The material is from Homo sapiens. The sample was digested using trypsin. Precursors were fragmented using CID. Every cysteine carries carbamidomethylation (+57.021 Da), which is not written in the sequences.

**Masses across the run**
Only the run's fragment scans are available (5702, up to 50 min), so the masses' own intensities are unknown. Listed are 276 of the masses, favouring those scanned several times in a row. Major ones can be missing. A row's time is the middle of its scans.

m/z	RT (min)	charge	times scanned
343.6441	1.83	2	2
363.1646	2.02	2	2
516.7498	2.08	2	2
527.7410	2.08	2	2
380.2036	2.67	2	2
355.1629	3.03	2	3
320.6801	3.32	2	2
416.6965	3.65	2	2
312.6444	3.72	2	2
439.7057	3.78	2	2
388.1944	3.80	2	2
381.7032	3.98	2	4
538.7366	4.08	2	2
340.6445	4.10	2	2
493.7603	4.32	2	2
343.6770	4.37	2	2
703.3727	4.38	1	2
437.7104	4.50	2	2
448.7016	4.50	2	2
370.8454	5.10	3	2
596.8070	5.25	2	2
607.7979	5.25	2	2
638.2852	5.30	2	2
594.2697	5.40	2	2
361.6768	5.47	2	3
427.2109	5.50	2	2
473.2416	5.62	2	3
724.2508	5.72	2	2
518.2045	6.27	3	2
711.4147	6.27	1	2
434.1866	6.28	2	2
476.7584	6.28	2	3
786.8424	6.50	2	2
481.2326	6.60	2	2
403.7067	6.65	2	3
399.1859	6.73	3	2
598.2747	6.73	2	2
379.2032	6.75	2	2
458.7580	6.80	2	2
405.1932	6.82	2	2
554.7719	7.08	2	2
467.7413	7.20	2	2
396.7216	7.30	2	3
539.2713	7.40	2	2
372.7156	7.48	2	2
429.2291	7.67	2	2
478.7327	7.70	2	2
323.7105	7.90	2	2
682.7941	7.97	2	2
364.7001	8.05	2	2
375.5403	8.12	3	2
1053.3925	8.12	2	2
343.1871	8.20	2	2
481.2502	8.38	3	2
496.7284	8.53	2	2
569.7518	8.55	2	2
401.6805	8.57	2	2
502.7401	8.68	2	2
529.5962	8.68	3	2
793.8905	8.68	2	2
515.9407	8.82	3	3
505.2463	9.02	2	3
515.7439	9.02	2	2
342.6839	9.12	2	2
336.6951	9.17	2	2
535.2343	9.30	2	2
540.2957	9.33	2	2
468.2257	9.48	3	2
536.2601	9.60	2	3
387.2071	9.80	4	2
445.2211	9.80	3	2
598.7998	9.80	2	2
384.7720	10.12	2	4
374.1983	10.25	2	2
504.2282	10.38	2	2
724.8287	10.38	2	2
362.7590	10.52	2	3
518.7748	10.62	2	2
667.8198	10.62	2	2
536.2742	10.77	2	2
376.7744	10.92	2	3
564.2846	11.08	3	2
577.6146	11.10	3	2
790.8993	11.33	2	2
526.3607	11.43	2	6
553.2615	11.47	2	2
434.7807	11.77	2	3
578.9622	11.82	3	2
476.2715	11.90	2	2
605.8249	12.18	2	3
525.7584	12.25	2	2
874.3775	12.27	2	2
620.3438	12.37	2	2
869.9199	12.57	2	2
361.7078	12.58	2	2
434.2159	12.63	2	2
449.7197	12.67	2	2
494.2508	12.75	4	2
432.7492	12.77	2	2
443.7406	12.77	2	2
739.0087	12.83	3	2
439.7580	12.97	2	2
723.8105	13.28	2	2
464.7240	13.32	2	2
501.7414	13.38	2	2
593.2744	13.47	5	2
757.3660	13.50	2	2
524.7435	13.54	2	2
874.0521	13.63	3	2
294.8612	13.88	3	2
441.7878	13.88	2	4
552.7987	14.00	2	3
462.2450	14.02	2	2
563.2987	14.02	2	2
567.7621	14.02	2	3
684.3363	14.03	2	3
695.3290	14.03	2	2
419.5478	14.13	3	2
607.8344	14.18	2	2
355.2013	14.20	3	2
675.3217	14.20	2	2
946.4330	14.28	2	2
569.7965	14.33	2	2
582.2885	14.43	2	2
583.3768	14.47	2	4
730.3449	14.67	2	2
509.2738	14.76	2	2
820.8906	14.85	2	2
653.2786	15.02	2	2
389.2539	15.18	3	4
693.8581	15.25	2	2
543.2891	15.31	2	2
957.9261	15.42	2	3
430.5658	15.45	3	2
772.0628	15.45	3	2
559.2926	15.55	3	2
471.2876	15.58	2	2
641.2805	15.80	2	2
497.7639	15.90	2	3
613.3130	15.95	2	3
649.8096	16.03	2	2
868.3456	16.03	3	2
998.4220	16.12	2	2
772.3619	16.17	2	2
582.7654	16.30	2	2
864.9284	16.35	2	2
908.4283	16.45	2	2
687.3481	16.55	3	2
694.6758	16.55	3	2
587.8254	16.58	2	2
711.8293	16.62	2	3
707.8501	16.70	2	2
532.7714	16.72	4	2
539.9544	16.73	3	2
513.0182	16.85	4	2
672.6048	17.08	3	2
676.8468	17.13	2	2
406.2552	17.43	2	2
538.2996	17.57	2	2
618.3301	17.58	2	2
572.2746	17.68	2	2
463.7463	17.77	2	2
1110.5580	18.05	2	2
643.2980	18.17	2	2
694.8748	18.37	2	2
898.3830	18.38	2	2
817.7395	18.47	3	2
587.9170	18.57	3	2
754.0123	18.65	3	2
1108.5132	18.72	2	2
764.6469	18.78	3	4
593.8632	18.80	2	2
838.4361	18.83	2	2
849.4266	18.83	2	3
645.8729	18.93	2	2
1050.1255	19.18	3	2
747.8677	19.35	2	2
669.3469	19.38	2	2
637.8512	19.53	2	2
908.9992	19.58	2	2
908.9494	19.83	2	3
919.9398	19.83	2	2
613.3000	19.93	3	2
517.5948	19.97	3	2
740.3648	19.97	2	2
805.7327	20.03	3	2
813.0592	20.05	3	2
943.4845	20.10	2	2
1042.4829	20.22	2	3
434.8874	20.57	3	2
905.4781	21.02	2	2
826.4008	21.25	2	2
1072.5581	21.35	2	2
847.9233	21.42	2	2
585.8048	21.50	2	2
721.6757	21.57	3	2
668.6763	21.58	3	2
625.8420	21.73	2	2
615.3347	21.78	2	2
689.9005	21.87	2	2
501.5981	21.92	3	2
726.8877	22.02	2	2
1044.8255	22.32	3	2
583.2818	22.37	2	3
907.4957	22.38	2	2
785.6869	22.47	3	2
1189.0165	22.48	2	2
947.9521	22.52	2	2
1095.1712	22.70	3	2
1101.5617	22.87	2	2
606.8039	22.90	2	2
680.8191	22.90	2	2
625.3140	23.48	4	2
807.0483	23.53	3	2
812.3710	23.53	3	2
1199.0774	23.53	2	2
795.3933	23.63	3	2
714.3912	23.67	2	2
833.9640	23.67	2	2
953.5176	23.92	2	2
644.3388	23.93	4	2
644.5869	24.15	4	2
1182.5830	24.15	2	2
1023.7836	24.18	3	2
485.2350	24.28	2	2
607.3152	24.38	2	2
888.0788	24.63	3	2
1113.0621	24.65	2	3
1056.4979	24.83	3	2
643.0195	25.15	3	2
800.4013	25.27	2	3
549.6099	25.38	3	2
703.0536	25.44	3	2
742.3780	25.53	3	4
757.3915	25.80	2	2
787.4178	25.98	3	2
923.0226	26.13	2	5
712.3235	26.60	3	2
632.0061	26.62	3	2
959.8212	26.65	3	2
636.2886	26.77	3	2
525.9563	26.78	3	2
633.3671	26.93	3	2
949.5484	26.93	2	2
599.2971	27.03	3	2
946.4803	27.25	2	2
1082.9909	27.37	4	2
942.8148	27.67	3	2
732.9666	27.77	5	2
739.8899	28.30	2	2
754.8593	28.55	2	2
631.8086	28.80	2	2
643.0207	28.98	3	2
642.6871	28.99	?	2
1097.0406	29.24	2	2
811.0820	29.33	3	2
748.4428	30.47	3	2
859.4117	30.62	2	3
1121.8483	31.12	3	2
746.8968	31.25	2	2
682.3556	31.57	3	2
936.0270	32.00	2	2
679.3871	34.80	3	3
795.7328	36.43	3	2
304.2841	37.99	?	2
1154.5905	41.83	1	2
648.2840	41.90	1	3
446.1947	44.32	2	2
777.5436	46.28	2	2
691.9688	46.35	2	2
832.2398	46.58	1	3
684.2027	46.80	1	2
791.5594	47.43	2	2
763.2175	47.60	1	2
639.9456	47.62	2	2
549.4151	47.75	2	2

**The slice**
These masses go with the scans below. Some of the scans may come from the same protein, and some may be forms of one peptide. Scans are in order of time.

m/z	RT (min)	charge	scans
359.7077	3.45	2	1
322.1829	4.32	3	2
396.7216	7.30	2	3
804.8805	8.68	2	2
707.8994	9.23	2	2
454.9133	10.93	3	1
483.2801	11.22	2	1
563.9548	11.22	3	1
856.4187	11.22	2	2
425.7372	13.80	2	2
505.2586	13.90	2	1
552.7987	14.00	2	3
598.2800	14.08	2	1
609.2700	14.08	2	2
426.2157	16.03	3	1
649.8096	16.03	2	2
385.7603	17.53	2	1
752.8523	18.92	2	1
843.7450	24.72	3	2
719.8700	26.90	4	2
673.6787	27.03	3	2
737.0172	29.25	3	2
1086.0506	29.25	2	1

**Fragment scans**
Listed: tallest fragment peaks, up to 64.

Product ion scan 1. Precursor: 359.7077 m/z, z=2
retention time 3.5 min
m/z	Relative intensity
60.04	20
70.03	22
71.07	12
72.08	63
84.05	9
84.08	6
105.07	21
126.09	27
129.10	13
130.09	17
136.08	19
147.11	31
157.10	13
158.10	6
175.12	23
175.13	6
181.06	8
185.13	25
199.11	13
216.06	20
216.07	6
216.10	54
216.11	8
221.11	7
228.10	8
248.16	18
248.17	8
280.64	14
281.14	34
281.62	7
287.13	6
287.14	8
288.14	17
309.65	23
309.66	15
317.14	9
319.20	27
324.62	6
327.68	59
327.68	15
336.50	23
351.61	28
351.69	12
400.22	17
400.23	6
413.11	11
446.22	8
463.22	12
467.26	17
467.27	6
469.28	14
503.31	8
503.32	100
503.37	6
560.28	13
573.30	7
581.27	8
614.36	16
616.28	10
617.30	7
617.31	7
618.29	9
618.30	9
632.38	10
Assignments: y(1)+ = 147.11, y(2)+ = 248.16, y(3)+ = 319.20, y(5)+ = 503.32, b(2)+ = 216.10, b(3)+ = 287.14, b(4)+ = 400.22, y(1)-H2O+ = 129.10, y(1)-NH3+ = 130.09, y(6)-NH3+ = 614.36, a(1)+ = 60.04, imm K-NH3 = 84.08
Best match: SQAIATK
Match probability: 0.95

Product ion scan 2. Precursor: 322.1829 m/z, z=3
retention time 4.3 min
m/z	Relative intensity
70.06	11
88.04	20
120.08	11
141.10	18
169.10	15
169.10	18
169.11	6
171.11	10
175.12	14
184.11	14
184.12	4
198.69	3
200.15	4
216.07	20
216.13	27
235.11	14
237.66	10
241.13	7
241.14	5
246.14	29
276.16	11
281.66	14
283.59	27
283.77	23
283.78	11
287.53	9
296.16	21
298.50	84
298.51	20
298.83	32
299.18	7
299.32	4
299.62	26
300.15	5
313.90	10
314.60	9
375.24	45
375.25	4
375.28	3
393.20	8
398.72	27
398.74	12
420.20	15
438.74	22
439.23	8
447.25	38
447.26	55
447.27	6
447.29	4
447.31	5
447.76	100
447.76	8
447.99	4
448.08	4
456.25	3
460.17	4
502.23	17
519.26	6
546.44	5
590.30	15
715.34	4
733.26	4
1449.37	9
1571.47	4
Assignments: y(1)+ = 175.12, y(2)+ = 276.16, y(3)+ = 375.24, y(4)++ = 237.66, y(7)++ = 398.72, y(8)++ = 447.26, y(8)+++ = 298.50, b(2)+ = 169.10, b(4)+ = 420.20, b(6)+ = 590.30, y(8)-NH3++ = 438.74, a(2)+ = 141.10, int(PNHAV) = 519.26, imm P = 70.06
Best match: APNHAVVTR
Match probability: 0.99

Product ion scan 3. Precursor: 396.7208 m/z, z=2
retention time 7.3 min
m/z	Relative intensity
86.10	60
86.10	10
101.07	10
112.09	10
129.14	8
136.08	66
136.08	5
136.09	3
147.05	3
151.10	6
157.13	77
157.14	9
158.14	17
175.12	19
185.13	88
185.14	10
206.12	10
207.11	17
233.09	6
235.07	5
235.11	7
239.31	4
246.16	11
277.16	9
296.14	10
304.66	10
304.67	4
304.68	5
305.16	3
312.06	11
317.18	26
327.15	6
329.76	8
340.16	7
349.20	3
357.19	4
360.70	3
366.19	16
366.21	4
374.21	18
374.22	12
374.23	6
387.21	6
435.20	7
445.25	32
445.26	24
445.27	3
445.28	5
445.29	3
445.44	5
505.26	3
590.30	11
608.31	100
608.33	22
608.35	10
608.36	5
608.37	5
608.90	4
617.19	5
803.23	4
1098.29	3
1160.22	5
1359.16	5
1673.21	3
Assignments: y(1)+ = 175.12, y(2)+ = 246.16, y(3)+ = 374.21, y(4)+ = 445.25, y(5)+ = 608.31, y(5)++ = 304.66, b(2)+ = 185.13, y(3)-NH3+ = 357.19, a(2)+ = 157.13, imm L/I = 86.10, imm Q = 101.07, imm Y = 136.08
Best match: ALYAQAR
Match probability: 0.99

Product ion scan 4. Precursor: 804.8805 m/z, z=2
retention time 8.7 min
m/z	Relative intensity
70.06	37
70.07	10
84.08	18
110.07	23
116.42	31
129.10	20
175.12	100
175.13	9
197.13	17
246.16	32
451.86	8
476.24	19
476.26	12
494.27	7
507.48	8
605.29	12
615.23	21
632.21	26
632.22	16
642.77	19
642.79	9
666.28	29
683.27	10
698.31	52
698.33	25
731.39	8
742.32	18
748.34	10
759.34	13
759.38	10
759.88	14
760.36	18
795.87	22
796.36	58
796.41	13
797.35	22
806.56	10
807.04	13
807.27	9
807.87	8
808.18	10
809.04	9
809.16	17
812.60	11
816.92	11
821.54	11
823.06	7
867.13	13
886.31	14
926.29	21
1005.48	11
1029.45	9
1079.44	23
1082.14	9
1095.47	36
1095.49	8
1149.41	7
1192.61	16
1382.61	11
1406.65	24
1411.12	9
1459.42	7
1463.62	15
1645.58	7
Assignments: y(1)+ = 175.12, y(2)+ = 246.16, y(10)++ = 642.77, b(4)+ = 476.24, b(5)+ = 605.29, y(12)-NH3+ = 1463.62, b(9)-H2O+ = 1095.47, prec-H2O++ = 795.87, prec-NH3++ = 796.36, imm P = 70.06, imm K-NH3 = 84.08, imm H = 110.07
Best match: KPVEEYANCHLAR, carrying a sodium ion in place of a proton (+21.982 Da) at an undetermined site
Match probability: 0.30

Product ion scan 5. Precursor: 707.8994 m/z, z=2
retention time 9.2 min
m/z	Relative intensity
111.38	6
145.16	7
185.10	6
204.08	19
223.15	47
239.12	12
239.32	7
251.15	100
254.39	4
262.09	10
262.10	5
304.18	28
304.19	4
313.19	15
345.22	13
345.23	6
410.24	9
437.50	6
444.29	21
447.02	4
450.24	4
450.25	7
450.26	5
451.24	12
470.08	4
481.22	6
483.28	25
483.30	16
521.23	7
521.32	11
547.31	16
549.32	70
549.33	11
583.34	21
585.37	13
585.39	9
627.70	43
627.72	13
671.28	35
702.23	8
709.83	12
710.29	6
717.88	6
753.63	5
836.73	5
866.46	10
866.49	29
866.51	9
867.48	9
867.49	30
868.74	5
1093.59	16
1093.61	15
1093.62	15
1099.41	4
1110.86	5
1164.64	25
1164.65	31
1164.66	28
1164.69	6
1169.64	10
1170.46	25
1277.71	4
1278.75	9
Assignments: y(4)+ = 444.29, y(8)+ = 866.49, y(9)++ = 483.28, y(10)+ = 1093.61, y(10)++ = 547.31, y(11)+ = 1164.65, b(2)+ = 251.15, b(4)+ = 450.25, b(5)+ = 549.32, b(11)+ = 1169.64, b(3)-H2O+ = 304.18, a(2)+ = 223.15, a(5)+ = 521.32, int(LAQ) = 313.19, y(8)+ isotope = 867.49
Best match: HLAQVPSHTVVAR
Match probability: 0.99

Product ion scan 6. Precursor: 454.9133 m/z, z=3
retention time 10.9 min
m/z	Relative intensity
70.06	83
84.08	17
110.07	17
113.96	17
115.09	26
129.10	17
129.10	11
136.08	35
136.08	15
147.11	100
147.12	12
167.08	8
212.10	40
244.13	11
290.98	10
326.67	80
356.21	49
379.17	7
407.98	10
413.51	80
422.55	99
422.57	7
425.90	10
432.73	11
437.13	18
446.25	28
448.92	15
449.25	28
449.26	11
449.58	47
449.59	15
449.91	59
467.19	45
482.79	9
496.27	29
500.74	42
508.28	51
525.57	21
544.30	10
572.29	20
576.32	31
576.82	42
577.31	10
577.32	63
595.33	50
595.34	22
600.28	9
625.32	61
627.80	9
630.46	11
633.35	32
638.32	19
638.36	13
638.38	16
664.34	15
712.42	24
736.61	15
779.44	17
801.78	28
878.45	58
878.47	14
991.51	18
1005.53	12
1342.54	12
Assignments: y(1)+ = 147.11, y(7)++ = 356.21, y(10)++ = 576.32, y(11)++ = 633.35, b(2)+ = 212.10, b(5)++ = 326.67, b(10)++ = 544.30, y(1)-H2O+ = 129.10, prec-H2O+++ = 448.92, prec-NH3+++ = 449.25, imm P = 70.06, imm K-NH3 = 84.08, imm H = 110.07, y(10)++ isotope = 576.82
Best match: PNHFRPAGLPEK
Match probability: 0.40

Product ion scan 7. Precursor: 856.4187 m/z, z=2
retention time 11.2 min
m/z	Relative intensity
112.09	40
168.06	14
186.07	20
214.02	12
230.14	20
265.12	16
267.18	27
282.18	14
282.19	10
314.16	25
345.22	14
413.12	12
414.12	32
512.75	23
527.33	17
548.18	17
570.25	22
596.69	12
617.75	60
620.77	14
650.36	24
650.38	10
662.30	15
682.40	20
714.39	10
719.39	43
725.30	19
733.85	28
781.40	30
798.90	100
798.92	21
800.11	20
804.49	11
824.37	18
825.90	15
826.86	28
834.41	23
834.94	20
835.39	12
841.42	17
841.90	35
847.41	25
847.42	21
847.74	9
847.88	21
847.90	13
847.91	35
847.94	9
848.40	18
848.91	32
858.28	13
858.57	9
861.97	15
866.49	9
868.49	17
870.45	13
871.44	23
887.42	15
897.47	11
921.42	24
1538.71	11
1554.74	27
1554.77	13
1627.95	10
Assignments: -
Best match: unassigned

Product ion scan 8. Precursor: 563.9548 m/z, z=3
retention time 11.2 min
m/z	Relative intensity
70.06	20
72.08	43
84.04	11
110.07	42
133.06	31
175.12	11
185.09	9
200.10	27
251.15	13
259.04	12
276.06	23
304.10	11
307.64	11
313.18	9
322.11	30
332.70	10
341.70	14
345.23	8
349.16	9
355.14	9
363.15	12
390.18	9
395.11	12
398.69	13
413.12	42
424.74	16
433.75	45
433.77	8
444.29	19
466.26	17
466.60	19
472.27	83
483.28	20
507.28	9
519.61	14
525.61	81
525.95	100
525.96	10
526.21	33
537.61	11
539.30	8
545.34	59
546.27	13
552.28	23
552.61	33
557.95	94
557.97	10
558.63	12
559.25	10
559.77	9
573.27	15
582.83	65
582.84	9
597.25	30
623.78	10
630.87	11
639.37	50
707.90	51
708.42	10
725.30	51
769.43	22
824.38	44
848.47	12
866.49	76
Relative to scan 5, this peptide measures about 275.06 Da heavier. Shared peaks include scan 5's y(4)+, y(8)+ and y(9)++. Shifted by that mass: scan 5's b(2)+ to 526.21 (b(4)+ here), b(4)+ to 725.30 (b(6)+ here), b(5)+ to 824.38 (b(7)+ here).
Assignments: y(1)+ = 175.12, y(3)+ = 345.23, y(4)+ = 444.29, y(5)+ = 545.34, y(6)++ = 341.70, y(7)+ = 769.43, y(8)+ = 866.49, y(8)++ = 433.75, y(9)++ = 483.28, y(11)++ = 582.83, y(12)++ = 639.37, y(13)++ = 707.90, y(13)+++ = 472.27, y(14)+++ = 525.61, b(2)+ = 276.06, b(3)+ = 413.12, b(4)+ = 526.21, b(5)+ = 597.25, b(6)+ = 725.30, b(6)++ = 363.15, b(7)+ = 824.38, b(10)++ = 573.27, b(11)++ = 623.78, y(6)-H2O++ = 332.70, y(8)-H2O+ = 848.47, y(8)-H2O++ = 424.74, y(12)-NH3++ = 630.87, b(3)-H2O+ = 395.11, prec-H2O+++ = 557.95, int(PS) = 185.09, int(AQ) = 200.10, int(HL) = 251.15, imm P = 70.06, imm V = 72.08, imm Q-NH3 = 84.04, imm H = 110.07, y(14)+++ isotope = 525.95
Best match: DCHLAQVPSHTVVAR
Match probability: 0.99

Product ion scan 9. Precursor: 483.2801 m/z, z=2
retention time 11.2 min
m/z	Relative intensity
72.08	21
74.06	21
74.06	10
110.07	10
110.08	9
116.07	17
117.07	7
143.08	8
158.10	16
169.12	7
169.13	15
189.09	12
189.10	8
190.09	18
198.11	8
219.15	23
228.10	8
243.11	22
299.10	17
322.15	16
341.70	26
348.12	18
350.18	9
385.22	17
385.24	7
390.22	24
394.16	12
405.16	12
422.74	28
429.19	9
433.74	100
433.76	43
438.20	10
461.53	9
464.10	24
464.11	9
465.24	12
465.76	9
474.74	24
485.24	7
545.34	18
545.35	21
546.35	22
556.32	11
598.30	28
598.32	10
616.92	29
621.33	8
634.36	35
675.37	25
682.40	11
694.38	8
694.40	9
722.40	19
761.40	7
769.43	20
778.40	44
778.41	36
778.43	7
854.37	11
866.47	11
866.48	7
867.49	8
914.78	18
Relative to scan 8, this peptide measures about 724.30 Da lighter. Shared peaks include that scan's y(5)+, y(6)++, y(7)+, y(8)+ and y(8)++.
Assignments: y(5)+ = 545.34, y(6)+ = 682.40, y(6)++ = 341.70, y(7)+ = 769.43, y(7)++ = 385.22, y(8)+ = 866.48, y(8)++ = 433.74, b(6)+ = 621.33, a(2)+ = 169.13, int(PSH) = 322.15, imm V = 72.08, imm T = 74.06, imm H = 110.07, y(8)+ isotope = 867.49
Best match: VPSHTVVAR
Match probability: 0.99

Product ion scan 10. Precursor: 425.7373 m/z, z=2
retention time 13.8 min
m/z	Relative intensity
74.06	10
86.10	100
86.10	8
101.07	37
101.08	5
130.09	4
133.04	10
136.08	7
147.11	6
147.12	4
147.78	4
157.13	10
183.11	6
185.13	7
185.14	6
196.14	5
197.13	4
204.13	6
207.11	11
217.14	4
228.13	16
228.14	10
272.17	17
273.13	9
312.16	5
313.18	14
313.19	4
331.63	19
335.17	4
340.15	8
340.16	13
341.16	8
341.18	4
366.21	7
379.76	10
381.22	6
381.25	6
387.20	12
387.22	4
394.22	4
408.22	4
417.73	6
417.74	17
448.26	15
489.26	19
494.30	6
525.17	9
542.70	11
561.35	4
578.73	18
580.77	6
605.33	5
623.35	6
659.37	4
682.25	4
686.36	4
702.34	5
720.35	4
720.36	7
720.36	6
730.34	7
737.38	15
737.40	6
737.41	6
Assignments: y(1)+ = 147.11, y(3)+ = 381.22, y(4)+ = 494.30, y(5)+ = 623.35, y(6)+ = 737.38, b(2)+ = 228.13, y(1)-NH3+ = 130.09, y(5)-H2O+ = 605.33, y(6)-NH3+ = 720.36, b(3)-NH3+ = 340.15, b(6)-H2O+ = 686.36, imm L/I = 86.10
Best match: LNELSFK
Match probability: 0.98

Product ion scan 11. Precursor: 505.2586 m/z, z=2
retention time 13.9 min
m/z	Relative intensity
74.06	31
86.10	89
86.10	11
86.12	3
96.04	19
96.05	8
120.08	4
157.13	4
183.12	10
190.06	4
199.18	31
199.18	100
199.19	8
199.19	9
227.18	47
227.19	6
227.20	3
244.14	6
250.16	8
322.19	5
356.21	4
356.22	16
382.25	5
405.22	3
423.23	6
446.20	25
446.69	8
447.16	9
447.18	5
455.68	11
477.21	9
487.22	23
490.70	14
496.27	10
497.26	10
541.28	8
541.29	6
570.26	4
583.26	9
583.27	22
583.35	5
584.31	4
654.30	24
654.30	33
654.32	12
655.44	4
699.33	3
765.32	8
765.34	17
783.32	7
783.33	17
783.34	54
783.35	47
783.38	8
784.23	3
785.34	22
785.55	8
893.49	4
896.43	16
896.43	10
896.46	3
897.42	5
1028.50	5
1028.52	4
Assignments: y(2)+ = 322.19, y(3)+ = 423.23, y(4)+ = 583.27, y(5)+ = 654.30, y(6)+ = 783.35, y(7)+ = 896.43, b(2)+ = 227.18, b(3)+ = 356.22, y(3)-H2O+ = 405.22, y(6)-H2O+ = 765.34, a(2)+ = 199.18, imm L/I = 86.10, imm F = 120.08
Best match: LLEACTFR
Match probability: 0.99

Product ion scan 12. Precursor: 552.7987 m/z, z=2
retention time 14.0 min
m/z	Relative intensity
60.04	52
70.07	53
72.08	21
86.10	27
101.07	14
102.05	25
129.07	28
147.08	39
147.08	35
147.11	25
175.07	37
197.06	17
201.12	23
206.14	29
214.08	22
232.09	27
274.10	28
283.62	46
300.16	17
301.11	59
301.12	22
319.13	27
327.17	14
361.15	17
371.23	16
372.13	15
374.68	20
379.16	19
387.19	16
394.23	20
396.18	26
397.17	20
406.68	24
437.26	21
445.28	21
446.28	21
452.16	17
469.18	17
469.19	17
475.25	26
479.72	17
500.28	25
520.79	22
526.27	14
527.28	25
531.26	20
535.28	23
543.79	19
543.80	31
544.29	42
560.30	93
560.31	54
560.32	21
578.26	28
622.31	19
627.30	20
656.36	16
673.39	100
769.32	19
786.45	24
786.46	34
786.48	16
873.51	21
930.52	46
Assignments: y(1)+ = 147.11, y(5)+ = 560.31, y(6)+ = 673.39, y(3)-H2O+ = 371.23, y(6)-NH3+ = 656.36, b(3)-H2O+ = 327.17, b(5)-H2O+ = 527.28, a(1)+ = 102.05, prec-H2O++ = 543.80, prec-NH3++ = 544.29, int(GNE) = 301.11, imm S = 60.04, imm L/I = 86.10
Best match: EKSSLGNELK
Match probability: 0.85

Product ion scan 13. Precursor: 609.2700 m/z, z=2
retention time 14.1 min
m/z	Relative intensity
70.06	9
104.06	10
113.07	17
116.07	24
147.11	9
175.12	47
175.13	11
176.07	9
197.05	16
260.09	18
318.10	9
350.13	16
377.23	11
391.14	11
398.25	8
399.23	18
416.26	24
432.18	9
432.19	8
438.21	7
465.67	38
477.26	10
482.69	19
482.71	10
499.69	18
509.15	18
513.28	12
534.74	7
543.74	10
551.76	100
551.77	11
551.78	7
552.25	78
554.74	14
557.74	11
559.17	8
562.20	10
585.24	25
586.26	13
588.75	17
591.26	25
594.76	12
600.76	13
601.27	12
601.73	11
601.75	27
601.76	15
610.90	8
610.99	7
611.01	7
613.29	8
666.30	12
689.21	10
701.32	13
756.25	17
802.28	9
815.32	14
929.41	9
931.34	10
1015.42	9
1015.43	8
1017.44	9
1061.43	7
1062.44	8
Assignments: -
Best match: no confident match

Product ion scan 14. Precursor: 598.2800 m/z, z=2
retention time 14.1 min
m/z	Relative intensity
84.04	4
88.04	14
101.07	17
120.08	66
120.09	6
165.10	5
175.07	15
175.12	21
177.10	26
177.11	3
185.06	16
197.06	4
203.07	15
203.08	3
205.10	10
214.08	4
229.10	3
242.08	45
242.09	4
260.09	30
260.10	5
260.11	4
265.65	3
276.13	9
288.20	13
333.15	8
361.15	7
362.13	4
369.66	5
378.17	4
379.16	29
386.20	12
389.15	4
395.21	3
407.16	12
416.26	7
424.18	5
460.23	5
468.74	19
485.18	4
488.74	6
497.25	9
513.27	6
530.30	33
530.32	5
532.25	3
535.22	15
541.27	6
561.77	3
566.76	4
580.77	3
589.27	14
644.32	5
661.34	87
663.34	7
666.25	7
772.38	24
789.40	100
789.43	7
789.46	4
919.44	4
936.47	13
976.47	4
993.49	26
Assignments: y(1)+ = 175.12, y(2)+ = 288.20, y(3)+ = 416.26, y(4)+ = 530.30, y(5)+ = 661.34, y(6)+ = 789.40, y(6)++ = 395.21, y(7)+ = 936.47, y(7)++ = 468.74, y(8)+ = 993.49, y(8)++ = 497.25, b(2)+ = 203.07, b(3)+ = 260.09, b(4)+ = 407.16, b(5)+ = 535.22, b(6)+ = 666.25, y(4)-NH3+ = 513.27, y(5)-NH3+ = 644.32, y(6)-NH3+ = 772.38, y(7)-NH3+ = 919.44, y(7)-NH3++ = 460.23, y(8)-NH3+ = 976.47, y(8)-NH3++ = 488.74, y(9)-NH3++ = 532.25, b(2)-H2O+ = 185.06, b(3)-H2O+ = 242.08, b(4)-H2O+ = 389.15, a(1)+ = 88.04, a(2)+ = 175.07, a(4)+ = 379.16, prec-H2O++ = 589.27, int(GF-CO) = 177.10, int(GF) = 205.10, int(QM) = 260.11, int(FQ) = 276.13, int(GFQ) = 333.15, imm Q-NH3 = 84.04, imm Q = 101.07, imm F = 120.08
Best match: DSGFQMNQLR
Match probability: 0.99

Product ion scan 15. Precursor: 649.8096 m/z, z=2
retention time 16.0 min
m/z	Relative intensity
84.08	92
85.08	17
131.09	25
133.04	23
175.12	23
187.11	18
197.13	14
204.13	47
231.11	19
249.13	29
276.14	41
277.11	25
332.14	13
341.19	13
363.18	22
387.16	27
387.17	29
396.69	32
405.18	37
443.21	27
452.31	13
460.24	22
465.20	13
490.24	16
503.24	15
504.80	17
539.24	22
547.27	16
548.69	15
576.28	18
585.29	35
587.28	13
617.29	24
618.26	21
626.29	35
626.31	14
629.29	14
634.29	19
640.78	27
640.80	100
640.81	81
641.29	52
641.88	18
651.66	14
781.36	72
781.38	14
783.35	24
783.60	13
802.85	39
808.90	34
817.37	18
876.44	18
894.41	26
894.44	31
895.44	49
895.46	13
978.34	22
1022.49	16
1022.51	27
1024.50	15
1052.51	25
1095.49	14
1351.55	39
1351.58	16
Assignments: -
Best match: unassigned

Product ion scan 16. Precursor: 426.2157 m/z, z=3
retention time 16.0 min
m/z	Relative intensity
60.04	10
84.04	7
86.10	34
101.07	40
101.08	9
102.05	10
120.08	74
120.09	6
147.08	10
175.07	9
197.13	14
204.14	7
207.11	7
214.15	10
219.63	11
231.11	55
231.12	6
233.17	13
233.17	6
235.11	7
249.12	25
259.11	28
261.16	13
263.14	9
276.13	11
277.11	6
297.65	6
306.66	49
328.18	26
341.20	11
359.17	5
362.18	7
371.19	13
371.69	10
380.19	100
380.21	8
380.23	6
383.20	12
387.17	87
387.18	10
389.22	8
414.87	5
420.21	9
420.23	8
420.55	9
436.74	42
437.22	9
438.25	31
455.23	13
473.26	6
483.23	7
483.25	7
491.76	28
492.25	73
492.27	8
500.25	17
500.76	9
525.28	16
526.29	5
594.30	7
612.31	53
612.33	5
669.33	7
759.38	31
Assignments: y(2)+ = 204.14, y(3)+ = 341.20, y(4)+ = 438.25, y(4)++ = 219.63, y(5)+ = 525.28, y(5)++ = 263.14, y(6)+ = 612.31, y(6)++ = 306.66, y(7)+ = 759.38, y(7)++ = 380.19, y(8)++ = 436.74, y(9)++ = 500.76, y(10)+++ = 383.20, b(2)+ = 277.11, y(4)-H2O+ = 420.23, y(6)-H2O+ = 594.30, y(6)-H2O++ = 297.65, y(7)-H2O++ = 371.19, y(7)-NH3++ = 371.69, y(9)-H2O++ = 491.76, y(9)-NH3++ = 492.25, b(2)-H2O+ = 259.11, b(3)-H2O+ = 387.17, b(4)-H2O+ = 500.25, a(1)+ = 102.05, a(2)+ = 249.12, prec-H2O+++ = 420.21, int(SS-CO) = 147.08, int(SS) = 175.07, int(FS-CO) = 207.11, int(LF-CO) = 233.17, int(FS) = 235.11, int(LF) = 261.16, int(FQ) = 276.13, int(FQL) = 389.22, imm S = 60.04, imm E-H2O = 84.04, imm L/I = 86.10, imm Q = 101.07, imm F = 120.08, prec-H2O+++ isotope = 420.55
Best match: EFQLFSSPHGK
Match probability: 0.99

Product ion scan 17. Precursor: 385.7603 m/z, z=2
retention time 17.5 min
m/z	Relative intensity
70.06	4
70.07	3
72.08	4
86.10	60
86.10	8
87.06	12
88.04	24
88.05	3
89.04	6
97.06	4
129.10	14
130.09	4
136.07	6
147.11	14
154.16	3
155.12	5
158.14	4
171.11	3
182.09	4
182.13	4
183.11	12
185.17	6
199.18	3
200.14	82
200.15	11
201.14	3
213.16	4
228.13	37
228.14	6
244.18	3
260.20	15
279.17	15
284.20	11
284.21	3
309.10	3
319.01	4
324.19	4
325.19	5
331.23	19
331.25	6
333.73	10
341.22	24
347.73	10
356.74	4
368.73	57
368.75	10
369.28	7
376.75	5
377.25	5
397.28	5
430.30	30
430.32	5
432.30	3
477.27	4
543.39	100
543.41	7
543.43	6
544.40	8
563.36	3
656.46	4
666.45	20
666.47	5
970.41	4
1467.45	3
Assignments: y(1)+ = 147.11, y(2)+ = 260.20, y(3)+ = 331.23, y(4)+ = 430.30, y(5)+ = 543.39, y(6)+ = 656.46, b(2)+ = 228.13, b(3)+ = 341.22, y(1)-H2O+ = 129.10, y(1)-NH3+ = 130.09, b(3)-NH3+ = 324.19, a(1)+ = 87.06, a(2)+ = 200.14, prec-NH3++ = 377.25, int(VA) = 171.11, int(LV-CO) = 185.17, int(LV) = 213.16, int(LVA) = 284.20, int(LLVA) = 397.28, imm V = 72.08, imm L/I = 86.10
Best match: NLLVALK
Match probability: 0.99

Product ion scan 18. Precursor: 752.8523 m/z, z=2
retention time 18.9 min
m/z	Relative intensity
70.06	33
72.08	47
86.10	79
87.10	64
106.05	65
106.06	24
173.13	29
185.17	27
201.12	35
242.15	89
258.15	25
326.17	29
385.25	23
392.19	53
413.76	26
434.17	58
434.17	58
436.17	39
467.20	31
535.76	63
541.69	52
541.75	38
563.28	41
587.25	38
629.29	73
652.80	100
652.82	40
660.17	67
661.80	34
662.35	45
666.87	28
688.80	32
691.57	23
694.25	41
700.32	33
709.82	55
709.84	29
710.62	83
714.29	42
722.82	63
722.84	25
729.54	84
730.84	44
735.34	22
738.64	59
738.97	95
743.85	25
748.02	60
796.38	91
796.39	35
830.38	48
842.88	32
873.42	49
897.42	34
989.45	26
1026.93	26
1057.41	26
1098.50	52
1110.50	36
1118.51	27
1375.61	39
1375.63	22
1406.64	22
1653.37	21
Assignments: -
Best match: unknown

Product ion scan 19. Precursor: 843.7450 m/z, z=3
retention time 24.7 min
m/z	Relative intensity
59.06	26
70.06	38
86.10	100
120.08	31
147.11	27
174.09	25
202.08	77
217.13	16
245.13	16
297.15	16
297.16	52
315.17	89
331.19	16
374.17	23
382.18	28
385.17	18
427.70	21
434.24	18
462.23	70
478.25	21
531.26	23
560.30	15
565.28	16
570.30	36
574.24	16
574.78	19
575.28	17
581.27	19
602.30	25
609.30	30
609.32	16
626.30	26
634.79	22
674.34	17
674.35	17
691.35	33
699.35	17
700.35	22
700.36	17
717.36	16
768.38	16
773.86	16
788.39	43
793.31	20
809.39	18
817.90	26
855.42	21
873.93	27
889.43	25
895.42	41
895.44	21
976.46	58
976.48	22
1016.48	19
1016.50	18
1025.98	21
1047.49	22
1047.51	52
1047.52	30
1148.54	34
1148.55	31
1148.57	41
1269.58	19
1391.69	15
Assignments: y(1)+ = 147.11, y(5)+ = 560.30, y(6)+ = 674.35, y(7)+ = 788.39, y(8)+ = 889.43, y(9)+ = 976.46, y(10)+ = 1047.51, y(11)+ = 1148.55, y(11)++ = 574.78, y(15)++ = 817.90, b(2)+ = 202.08, b(3)+ = 315.17, b(4)+ = 462.23, b(5)+ = 609.30, b(8)+ = 895.44, y(15)-NH3++ = 809.39, y(19)-NH3++ = 1025.98, b(3)-H2O+ = 297.16, a(2)+ = 174.09, a(4)+ = 434.24, int(PF) = 245.13, int(PFE) = 374.17, int(FFS) = 382.18, imm P = 70.06, imm L/I = 86.10, imm F = 120.08
Best match: NSLFFSAQPFEITASTNNEGNLK
Match probability: 0.99

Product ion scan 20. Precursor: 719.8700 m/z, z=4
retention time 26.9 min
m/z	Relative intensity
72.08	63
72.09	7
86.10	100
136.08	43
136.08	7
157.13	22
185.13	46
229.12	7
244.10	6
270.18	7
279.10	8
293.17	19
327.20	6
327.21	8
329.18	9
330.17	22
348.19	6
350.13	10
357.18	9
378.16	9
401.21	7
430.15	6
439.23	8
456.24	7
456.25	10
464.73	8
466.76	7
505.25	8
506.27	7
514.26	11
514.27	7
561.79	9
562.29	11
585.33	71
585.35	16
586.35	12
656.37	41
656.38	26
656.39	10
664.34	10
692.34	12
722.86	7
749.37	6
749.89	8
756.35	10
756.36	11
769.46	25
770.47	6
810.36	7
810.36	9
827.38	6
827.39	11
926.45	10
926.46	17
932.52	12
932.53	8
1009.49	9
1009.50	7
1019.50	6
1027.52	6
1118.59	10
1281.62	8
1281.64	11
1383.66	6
Assignments: y(5)+ = 585.33, y(5)++ = 293.17, y(6)+ = 656.37, y(7)+ = 769.46, y(8)+ = 932.52, y(8)++ = 466.76, y(10)+ = 1118.59, y(11)+ = 1281.64, b(2)+ = 185.13, b(4)+ = 327.21, b(8)+ = 756.35, b(9)+ = 827.39, b(10)+ = 926.46, b(11)+ = 1027.52, b(15)+ = 1383.66, b(9)-NH3+ = 810.36, b(11)-H2O+ = 1009.50, a(2)+ = 157.13, int(LD) = 229.12, int(GLV) = 270.18, int(YD) = 279.10, int(TLD) = 330.17, int(AYL) = 348.19, int(YDA) = 350.13, int(ADAV) = 357.18, int(VYD) = 378.16, int(TLDA) = 401.21, int(NEAD) = 430.15, int(PNNL) = 439.23, imm V = 72.08, imm L/I = 86.10, imm Y = 136.08
Best match: AIAANEADAVTLDAGLVYDAYLAPNNLK
Match probability: 0.90

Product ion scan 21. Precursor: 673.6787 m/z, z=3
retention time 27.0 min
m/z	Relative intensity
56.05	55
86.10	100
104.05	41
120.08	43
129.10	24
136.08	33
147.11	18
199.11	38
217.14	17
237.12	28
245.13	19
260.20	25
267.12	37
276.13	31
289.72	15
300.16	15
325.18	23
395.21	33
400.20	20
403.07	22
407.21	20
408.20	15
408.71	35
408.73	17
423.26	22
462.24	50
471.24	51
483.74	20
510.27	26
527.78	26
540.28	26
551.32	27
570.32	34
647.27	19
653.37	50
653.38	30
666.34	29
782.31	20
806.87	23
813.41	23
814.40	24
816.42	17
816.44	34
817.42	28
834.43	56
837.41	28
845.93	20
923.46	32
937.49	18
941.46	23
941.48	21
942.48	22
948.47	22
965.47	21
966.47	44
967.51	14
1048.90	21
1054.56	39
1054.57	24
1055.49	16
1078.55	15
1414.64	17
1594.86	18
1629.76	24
Assignments: y(1)+ = 147.11, y(2)+ = 260.20, y(3)+ = 423.26, y(4)+ = 551.32, y(5)+ = 666.34, y(6)+ = 813.41, y(6)++ = 407.21, y(7)+ = 941.48, y(7)++ = 471.24, y(8)+ = 1054.56, y(8)++ = 527.78, y(13)++ = 845.93, b(5)+ = 570.32, b(7)+ = 834.43, b(8)+ = 965.47, b(9)+ = 1078.55, y(1)-H2O+ = 129.10, y(7)-H2O+ = 923.46, y(7)-H2O++ = 462.24, y(13)-NH3++ = 837.41, b(6)-H2O+ = 653.37, b(7)-H2O+ = 816.42, b(7)-NH3+ = 817.42, int(QF) = 276.13, imm L/I = 86.10, imm M = 104.05, imm F = 120.08, imm Y = 136.08, y(7)+ isotope = 942.48
Best match: LSQLQTYMIQFDQYIK
Match probability: 0.99

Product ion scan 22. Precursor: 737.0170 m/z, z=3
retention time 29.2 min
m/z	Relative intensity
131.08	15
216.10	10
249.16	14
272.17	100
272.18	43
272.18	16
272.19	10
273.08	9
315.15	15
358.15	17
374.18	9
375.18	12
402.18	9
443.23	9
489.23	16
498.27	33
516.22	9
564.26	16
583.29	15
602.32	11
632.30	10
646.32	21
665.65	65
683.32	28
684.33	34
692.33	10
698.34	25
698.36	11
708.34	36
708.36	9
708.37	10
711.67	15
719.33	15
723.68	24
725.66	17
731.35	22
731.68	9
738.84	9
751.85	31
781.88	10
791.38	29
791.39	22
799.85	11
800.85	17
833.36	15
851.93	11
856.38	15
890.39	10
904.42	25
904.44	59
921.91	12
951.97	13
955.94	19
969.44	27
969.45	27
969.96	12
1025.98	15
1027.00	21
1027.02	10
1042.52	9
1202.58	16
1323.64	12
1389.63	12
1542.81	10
Assignments: -
Best match: no confident match

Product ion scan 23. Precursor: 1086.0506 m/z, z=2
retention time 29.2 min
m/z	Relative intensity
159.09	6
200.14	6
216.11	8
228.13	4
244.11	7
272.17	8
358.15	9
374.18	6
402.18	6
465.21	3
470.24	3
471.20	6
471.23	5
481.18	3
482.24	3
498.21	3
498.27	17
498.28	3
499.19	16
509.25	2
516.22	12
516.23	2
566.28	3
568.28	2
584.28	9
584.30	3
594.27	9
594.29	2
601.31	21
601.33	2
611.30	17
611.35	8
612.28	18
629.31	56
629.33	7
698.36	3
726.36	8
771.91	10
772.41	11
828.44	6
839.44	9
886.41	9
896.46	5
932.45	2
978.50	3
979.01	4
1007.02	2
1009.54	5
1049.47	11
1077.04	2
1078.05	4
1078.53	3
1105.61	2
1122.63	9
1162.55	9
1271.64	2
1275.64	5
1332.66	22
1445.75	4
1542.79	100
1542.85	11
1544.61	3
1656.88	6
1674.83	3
Assignments: y(2)+ = 272.17, y(4)+ = 498.27, y(5)+ = 611.35, y(7)+ = 886.41, y(8)+ = 1049.47, y(9)+ = 1162.55, y(10)+ = 1275.64, y(11)+ = 1332.66, y(13)+ = 1542.79, y(13)++ = 771.91, y(14)++ = 828.44, y(16)++ = 978.50, y(17)++ = 1007.02, b(4)+ = 402.18, b(5)+ = 516.22, b(6)+ = 629.31, b(7)+ = 726.36, b(8)+ = 839.44, b(9)+ = 896.46, b(10)+ = 1009.54, b(11)+ = 1122.63, y(10)-H2O++ = 629.33, b(5)-H2O+ = 498.21, b(5)-NH3+ = 499.19, b(6)-H2O+ = 611.30, b(6)-NH3+ = 612.28, b(11)-NH3+ = 1105.61, a(4)+ = 374.18, a(6)+ = 601.31, a(7)+ = 698.36, prec-H2O++ = 1077.04, int(NI-CO) = 200.14, int(GW-CO) = 216.11, int(NI) = 228.13, int(GW) = 244.11, int(GWN) = 358.15, int(GWNI) = 471.23, imm W = 159.09, y(13)++ isotope = 772.41
Best match: SAGWNIPIGLLYCDLPEPR
Match probability: 0.99

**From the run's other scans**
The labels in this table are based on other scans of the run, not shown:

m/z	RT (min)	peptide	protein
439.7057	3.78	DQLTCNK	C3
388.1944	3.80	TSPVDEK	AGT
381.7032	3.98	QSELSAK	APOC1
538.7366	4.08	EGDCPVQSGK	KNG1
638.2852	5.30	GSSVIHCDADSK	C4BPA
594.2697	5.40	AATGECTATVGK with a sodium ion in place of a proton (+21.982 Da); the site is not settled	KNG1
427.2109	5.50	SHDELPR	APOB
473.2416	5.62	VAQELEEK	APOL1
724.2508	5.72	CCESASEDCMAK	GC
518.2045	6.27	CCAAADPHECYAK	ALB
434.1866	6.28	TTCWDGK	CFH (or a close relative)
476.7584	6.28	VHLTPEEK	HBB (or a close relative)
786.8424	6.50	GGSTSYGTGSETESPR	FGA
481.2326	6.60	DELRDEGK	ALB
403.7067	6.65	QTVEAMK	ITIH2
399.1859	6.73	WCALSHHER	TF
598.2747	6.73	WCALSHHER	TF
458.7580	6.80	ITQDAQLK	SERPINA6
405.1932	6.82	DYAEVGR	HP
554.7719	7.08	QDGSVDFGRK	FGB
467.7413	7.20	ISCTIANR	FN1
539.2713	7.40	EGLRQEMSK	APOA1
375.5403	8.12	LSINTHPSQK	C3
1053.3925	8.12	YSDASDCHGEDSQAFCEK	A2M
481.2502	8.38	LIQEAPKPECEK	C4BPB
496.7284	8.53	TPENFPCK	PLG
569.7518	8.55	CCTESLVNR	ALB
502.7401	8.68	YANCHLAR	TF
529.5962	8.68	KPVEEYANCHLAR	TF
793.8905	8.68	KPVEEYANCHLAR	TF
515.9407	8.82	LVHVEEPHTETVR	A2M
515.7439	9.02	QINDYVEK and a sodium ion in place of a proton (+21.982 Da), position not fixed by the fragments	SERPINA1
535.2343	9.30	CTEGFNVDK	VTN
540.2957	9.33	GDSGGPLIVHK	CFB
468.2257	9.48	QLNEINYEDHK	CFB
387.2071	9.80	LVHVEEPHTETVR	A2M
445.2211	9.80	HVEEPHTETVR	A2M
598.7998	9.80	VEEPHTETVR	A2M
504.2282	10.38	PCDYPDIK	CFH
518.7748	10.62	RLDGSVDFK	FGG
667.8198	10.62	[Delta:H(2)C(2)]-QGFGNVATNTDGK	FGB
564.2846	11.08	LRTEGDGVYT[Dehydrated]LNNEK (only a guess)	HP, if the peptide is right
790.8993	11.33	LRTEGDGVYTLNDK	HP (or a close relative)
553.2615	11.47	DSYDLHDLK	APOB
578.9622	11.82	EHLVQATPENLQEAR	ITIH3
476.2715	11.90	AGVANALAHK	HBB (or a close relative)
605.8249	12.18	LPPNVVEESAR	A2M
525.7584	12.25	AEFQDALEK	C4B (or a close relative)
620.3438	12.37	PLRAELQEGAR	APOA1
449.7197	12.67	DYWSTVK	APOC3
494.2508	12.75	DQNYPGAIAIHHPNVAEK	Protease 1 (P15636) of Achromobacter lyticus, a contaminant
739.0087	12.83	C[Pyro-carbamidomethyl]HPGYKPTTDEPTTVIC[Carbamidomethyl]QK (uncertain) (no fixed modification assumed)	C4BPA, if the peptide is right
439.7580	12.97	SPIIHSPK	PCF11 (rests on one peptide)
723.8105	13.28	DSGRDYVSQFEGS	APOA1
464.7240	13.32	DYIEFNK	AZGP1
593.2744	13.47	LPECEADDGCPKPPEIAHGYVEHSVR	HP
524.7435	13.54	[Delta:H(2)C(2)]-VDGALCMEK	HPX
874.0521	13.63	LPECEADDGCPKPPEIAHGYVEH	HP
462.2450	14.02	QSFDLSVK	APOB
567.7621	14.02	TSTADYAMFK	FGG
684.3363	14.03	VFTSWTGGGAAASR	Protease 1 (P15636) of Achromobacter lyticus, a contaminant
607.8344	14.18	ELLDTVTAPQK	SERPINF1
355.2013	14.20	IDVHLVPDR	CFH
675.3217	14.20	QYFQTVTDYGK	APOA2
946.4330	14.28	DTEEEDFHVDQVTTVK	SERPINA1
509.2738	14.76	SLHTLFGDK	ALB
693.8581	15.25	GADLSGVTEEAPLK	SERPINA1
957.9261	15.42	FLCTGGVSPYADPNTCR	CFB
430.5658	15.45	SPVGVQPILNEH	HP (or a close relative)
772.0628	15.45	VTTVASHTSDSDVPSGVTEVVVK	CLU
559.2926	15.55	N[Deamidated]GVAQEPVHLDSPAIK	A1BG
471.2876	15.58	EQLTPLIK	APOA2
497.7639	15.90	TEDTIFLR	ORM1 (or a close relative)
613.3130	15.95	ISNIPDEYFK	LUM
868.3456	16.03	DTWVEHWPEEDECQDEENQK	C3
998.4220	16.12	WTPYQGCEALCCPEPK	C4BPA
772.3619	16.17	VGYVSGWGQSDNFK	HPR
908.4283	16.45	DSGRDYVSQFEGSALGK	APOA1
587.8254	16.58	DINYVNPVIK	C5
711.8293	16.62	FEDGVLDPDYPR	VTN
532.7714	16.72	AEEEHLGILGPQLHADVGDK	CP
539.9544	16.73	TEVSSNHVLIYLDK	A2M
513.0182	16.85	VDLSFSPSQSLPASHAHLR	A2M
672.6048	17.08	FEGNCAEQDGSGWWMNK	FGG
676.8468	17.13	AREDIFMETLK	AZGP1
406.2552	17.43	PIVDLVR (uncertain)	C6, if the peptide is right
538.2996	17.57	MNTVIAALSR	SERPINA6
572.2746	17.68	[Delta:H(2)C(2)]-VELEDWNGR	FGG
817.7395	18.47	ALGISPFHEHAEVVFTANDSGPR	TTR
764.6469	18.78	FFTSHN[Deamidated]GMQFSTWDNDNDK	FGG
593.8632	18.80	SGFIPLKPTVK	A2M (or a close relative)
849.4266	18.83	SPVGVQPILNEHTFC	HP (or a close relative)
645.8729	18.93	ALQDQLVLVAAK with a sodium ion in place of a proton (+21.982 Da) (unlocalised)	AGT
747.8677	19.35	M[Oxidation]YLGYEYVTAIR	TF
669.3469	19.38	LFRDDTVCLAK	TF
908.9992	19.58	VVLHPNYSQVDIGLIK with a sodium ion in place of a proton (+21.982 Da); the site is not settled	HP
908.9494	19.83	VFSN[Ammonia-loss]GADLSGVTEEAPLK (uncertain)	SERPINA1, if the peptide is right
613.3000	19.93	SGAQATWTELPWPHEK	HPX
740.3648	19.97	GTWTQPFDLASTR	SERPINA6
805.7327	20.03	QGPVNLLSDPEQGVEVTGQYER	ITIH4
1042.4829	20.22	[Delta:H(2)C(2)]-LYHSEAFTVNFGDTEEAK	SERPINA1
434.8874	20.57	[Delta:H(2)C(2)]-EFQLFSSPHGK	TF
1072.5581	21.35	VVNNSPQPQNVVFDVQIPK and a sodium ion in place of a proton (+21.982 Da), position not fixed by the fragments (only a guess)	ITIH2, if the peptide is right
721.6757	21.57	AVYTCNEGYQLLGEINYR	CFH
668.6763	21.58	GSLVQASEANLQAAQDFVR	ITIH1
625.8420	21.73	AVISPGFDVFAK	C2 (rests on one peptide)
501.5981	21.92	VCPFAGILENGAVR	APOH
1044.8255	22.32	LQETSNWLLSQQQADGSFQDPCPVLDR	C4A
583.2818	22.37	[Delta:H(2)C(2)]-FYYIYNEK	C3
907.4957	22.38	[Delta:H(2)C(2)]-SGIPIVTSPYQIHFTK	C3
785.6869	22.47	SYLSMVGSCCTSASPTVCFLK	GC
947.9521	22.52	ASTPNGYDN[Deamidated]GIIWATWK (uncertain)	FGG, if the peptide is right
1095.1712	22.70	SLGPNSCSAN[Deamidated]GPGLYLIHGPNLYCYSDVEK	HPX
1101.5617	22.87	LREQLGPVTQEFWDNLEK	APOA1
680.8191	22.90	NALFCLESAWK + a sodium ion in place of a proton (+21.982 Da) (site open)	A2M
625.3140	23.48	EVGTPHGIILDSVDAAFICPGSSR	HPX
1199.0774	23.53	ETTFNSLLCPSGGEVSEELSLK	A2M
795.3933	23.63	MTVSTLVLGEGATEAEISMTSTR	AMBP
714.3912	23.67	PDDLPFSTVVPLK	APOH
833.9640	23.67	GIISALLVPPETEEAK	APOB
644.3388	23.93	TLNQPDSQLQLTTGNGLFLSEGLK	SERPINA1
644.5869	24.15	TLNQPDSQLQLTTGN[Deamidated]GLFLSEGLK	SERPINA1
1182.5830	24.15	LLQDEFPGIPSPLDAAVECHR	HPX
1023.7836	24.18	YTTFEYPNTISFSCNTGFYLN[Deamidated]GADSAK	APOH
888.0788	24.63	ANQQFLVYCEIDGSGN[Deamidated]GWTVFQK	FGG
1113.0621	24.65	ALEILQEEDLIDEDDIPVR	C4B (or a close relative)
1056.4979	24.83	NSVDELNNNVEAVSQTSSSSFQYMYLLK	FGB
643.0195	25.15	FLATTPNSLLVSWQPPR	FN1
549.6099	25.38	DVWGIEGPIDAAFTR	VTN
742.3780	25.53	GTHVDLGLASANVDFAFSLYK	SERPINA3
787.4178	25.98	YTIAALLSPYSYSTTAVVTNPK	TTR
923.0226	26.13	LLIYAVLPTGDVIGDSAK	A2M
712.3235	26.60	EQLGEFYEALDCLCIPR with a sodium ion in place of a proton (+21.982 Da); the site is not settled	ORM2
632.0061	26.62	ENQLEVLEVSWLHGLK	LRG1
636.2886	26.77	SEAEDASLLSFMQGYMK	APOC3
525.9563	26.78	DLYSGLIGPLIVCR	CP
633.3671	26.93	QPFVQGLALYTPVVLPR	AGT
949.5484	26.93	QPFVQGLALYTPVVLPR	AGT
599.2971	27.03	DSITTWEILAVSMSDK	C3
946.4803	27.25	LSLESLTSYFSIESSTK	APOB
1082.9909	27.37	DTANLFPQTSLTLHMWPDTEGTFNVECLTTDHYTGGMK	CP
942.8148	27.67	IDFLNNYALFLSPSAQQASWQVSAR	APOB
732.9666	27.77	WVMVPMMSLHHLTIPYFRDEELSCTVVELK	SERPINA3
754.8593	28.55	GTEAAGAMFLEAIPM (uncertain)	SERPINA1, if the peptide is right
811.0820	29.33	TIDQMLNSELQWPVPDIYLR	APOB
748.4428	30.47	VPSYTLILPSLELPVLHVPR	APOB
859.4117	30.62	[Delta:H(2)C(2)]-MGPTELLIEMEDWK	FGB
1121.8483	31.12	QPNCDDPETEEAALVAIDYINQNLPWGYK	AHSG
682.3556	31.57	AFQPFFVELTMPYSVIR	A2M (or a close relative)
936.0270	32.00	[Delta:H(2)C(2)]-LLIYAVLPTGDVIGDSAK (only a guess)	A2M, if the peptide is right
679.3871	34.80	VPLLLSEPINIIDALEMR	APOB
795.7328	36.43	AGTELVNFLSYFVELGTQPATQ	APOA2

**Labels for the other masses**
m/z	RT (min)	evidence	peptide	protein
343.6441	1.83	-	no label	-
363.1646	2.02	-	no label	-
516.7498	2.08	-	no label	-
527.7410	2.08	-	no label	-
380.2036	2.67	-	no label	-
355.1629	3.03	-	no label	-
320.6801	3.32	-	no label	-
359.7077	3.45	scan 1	SQAIATK	APOB
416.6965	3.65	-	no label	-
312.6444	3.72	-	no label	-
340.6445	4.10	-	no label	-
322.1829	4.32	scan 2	APNHAVVTR	TF
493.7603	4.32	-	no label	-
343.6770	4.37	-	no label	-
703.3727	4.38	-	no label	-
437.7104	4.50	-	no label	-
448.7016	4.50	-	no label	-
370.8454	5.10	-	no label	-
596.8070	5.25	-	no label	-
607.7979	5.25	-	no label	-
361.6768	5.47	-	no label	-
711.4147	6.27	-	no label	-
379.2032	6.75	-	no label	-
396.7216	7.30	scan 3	ALYAQAR	ITIH2
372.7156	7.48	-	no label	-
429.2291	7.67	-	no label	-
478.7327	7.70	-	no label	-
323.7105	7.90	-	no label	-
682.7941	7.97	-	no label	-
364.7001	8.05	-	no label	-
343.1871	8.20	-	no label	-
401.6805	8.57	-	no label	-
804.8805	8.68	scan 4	KPVEEYANCHLAR plus a sodium ion in place of a proton (+21.982 Da), site not determined (only a guess)	TF, if the peptide is right
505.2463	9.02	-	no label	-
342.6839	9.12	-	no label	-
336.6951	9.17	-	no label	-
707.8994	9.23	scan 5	HLAQVPSHTVVAR	TF
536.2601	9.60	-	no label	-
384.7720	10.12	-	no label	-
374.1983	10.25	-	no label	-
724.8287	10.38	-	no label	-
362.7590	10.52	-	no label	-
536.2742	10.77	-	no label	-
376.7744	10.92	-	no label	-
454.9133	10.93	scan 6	PNHFRPAGLPEK (only a guess)	SAA1 (or a close relative), if the peptide is right
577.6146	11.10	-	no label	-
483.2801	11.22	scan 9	VPSHTVVAR	TF
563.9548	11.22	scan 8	DCHLAQVPSHTVVAR	TF
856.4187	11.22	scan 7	no label	-
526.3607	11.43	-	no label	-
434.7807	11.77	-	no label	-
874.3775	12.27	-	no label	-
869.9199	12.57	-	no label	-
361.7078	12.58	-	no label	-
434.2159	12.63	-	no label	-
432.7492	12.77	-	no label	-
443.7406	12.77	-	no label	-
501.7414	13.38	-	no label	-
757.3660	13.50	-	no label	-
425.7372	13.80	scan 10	LNELSFK	APOB (or a close relative)
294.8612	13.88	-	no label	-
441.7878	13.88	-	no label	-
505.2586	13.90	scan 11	LLEACTFR	TF
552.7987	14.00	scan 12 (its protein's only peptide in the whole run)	EKSSLGNELK	CCDC110 (rests on one peptide)
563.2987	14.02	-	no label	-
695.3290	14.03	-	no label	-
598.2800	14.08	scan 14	DSGFQMNQLR	TF
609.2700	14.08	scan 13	no label	-
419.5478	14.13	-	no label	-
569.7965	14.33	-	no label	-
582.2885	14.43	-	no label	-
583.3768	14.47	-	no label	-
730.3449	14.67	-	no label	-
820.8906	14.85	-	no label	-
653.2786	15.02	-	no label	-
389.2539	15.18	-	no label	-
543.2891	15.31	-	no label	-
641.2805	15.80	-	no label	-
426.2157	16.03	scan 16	EFQLFSSPHGK	TF
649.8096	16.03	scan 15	no label	-
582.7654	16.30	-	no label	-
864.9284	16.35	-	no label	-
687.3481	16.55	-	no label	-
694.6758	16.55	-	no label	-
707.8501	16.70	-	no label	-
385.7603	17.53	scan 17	NLLVALK	APOB
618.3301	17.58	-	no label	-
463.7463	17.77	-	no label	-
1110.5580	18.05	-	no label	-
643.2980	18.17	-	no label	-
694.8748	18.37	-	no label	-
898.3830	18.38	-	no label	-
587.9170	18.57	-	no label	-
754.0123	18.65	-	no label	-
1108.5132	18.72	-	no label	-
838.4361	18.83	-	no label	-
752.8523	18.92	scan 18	no label	-
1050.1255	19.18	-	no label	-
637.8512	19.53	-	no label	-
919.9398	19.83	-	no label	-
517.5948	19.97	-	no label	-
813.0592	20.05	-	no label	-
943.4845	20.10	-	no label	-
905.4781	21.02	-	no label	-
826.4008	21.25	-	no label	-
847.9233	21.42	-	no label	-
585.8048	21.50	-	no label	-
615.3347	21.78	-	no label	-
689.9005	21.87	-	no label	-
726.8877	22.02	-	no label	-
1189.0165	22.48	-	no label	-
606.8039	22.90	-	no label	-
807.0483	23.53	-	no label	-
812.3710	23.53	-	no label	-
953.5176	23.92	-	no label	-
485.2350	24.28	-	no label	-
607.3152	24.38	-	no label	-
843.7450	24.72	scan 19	NSLFFSAQPFEITASTNNEGNLK	APOB
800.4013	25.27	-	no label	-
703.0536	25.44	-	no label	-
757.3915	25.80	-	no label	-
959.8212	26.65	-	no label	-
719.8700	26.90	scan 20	AIAANEADAVTLDAGLVYDAYLAPNNLK	TF
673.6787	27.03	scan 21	LSQLQTYMIQFDQYIK	APOB
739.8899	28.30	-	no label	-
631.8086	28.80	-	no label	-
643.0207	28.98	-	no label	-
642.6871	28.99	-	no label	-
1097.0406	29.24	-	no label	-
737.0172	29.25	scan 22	no label	-
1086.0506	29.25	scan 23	SAGWNIPIGLLYCDLPEPR	TF
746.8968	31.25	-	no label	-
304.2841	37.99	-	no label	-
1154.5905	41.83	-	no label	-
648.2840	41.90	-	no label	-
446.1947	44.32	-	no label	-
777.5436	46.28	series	probably a PEG-type polymer or detergent, one of a series with steps of C2H4O	-
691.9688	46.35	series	probably a PEG-type polymer or detergent, one of a series with steps of C2H4O	-
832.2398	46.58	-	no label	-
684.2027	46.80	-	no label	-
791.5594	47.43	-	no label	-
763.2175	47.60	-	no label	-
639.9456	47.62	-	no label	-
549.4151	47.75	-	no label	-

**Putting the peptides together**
- Scans 1, 10, 17, 19 and 21: 5 peptides of Apolipoprotein B-100 (APOB, P04114). These scans cover residues 2171-2186, 2404-2410, 3035-3057, 4413-4419 and 4479-4485 of its 4563 residues. 1 of the peptides could also come from a close relative.
- Scans 2, 5, 8, 9, 11, 14, 16, 20 and 23: 9 peptides of Serotransferrin (TF, P02787). These scans cover residues 70-97, 123-132, 144-162, 259-273, 300-310, 601-609 and 689-696 of its 698 residues. Scan 4 may belong here too.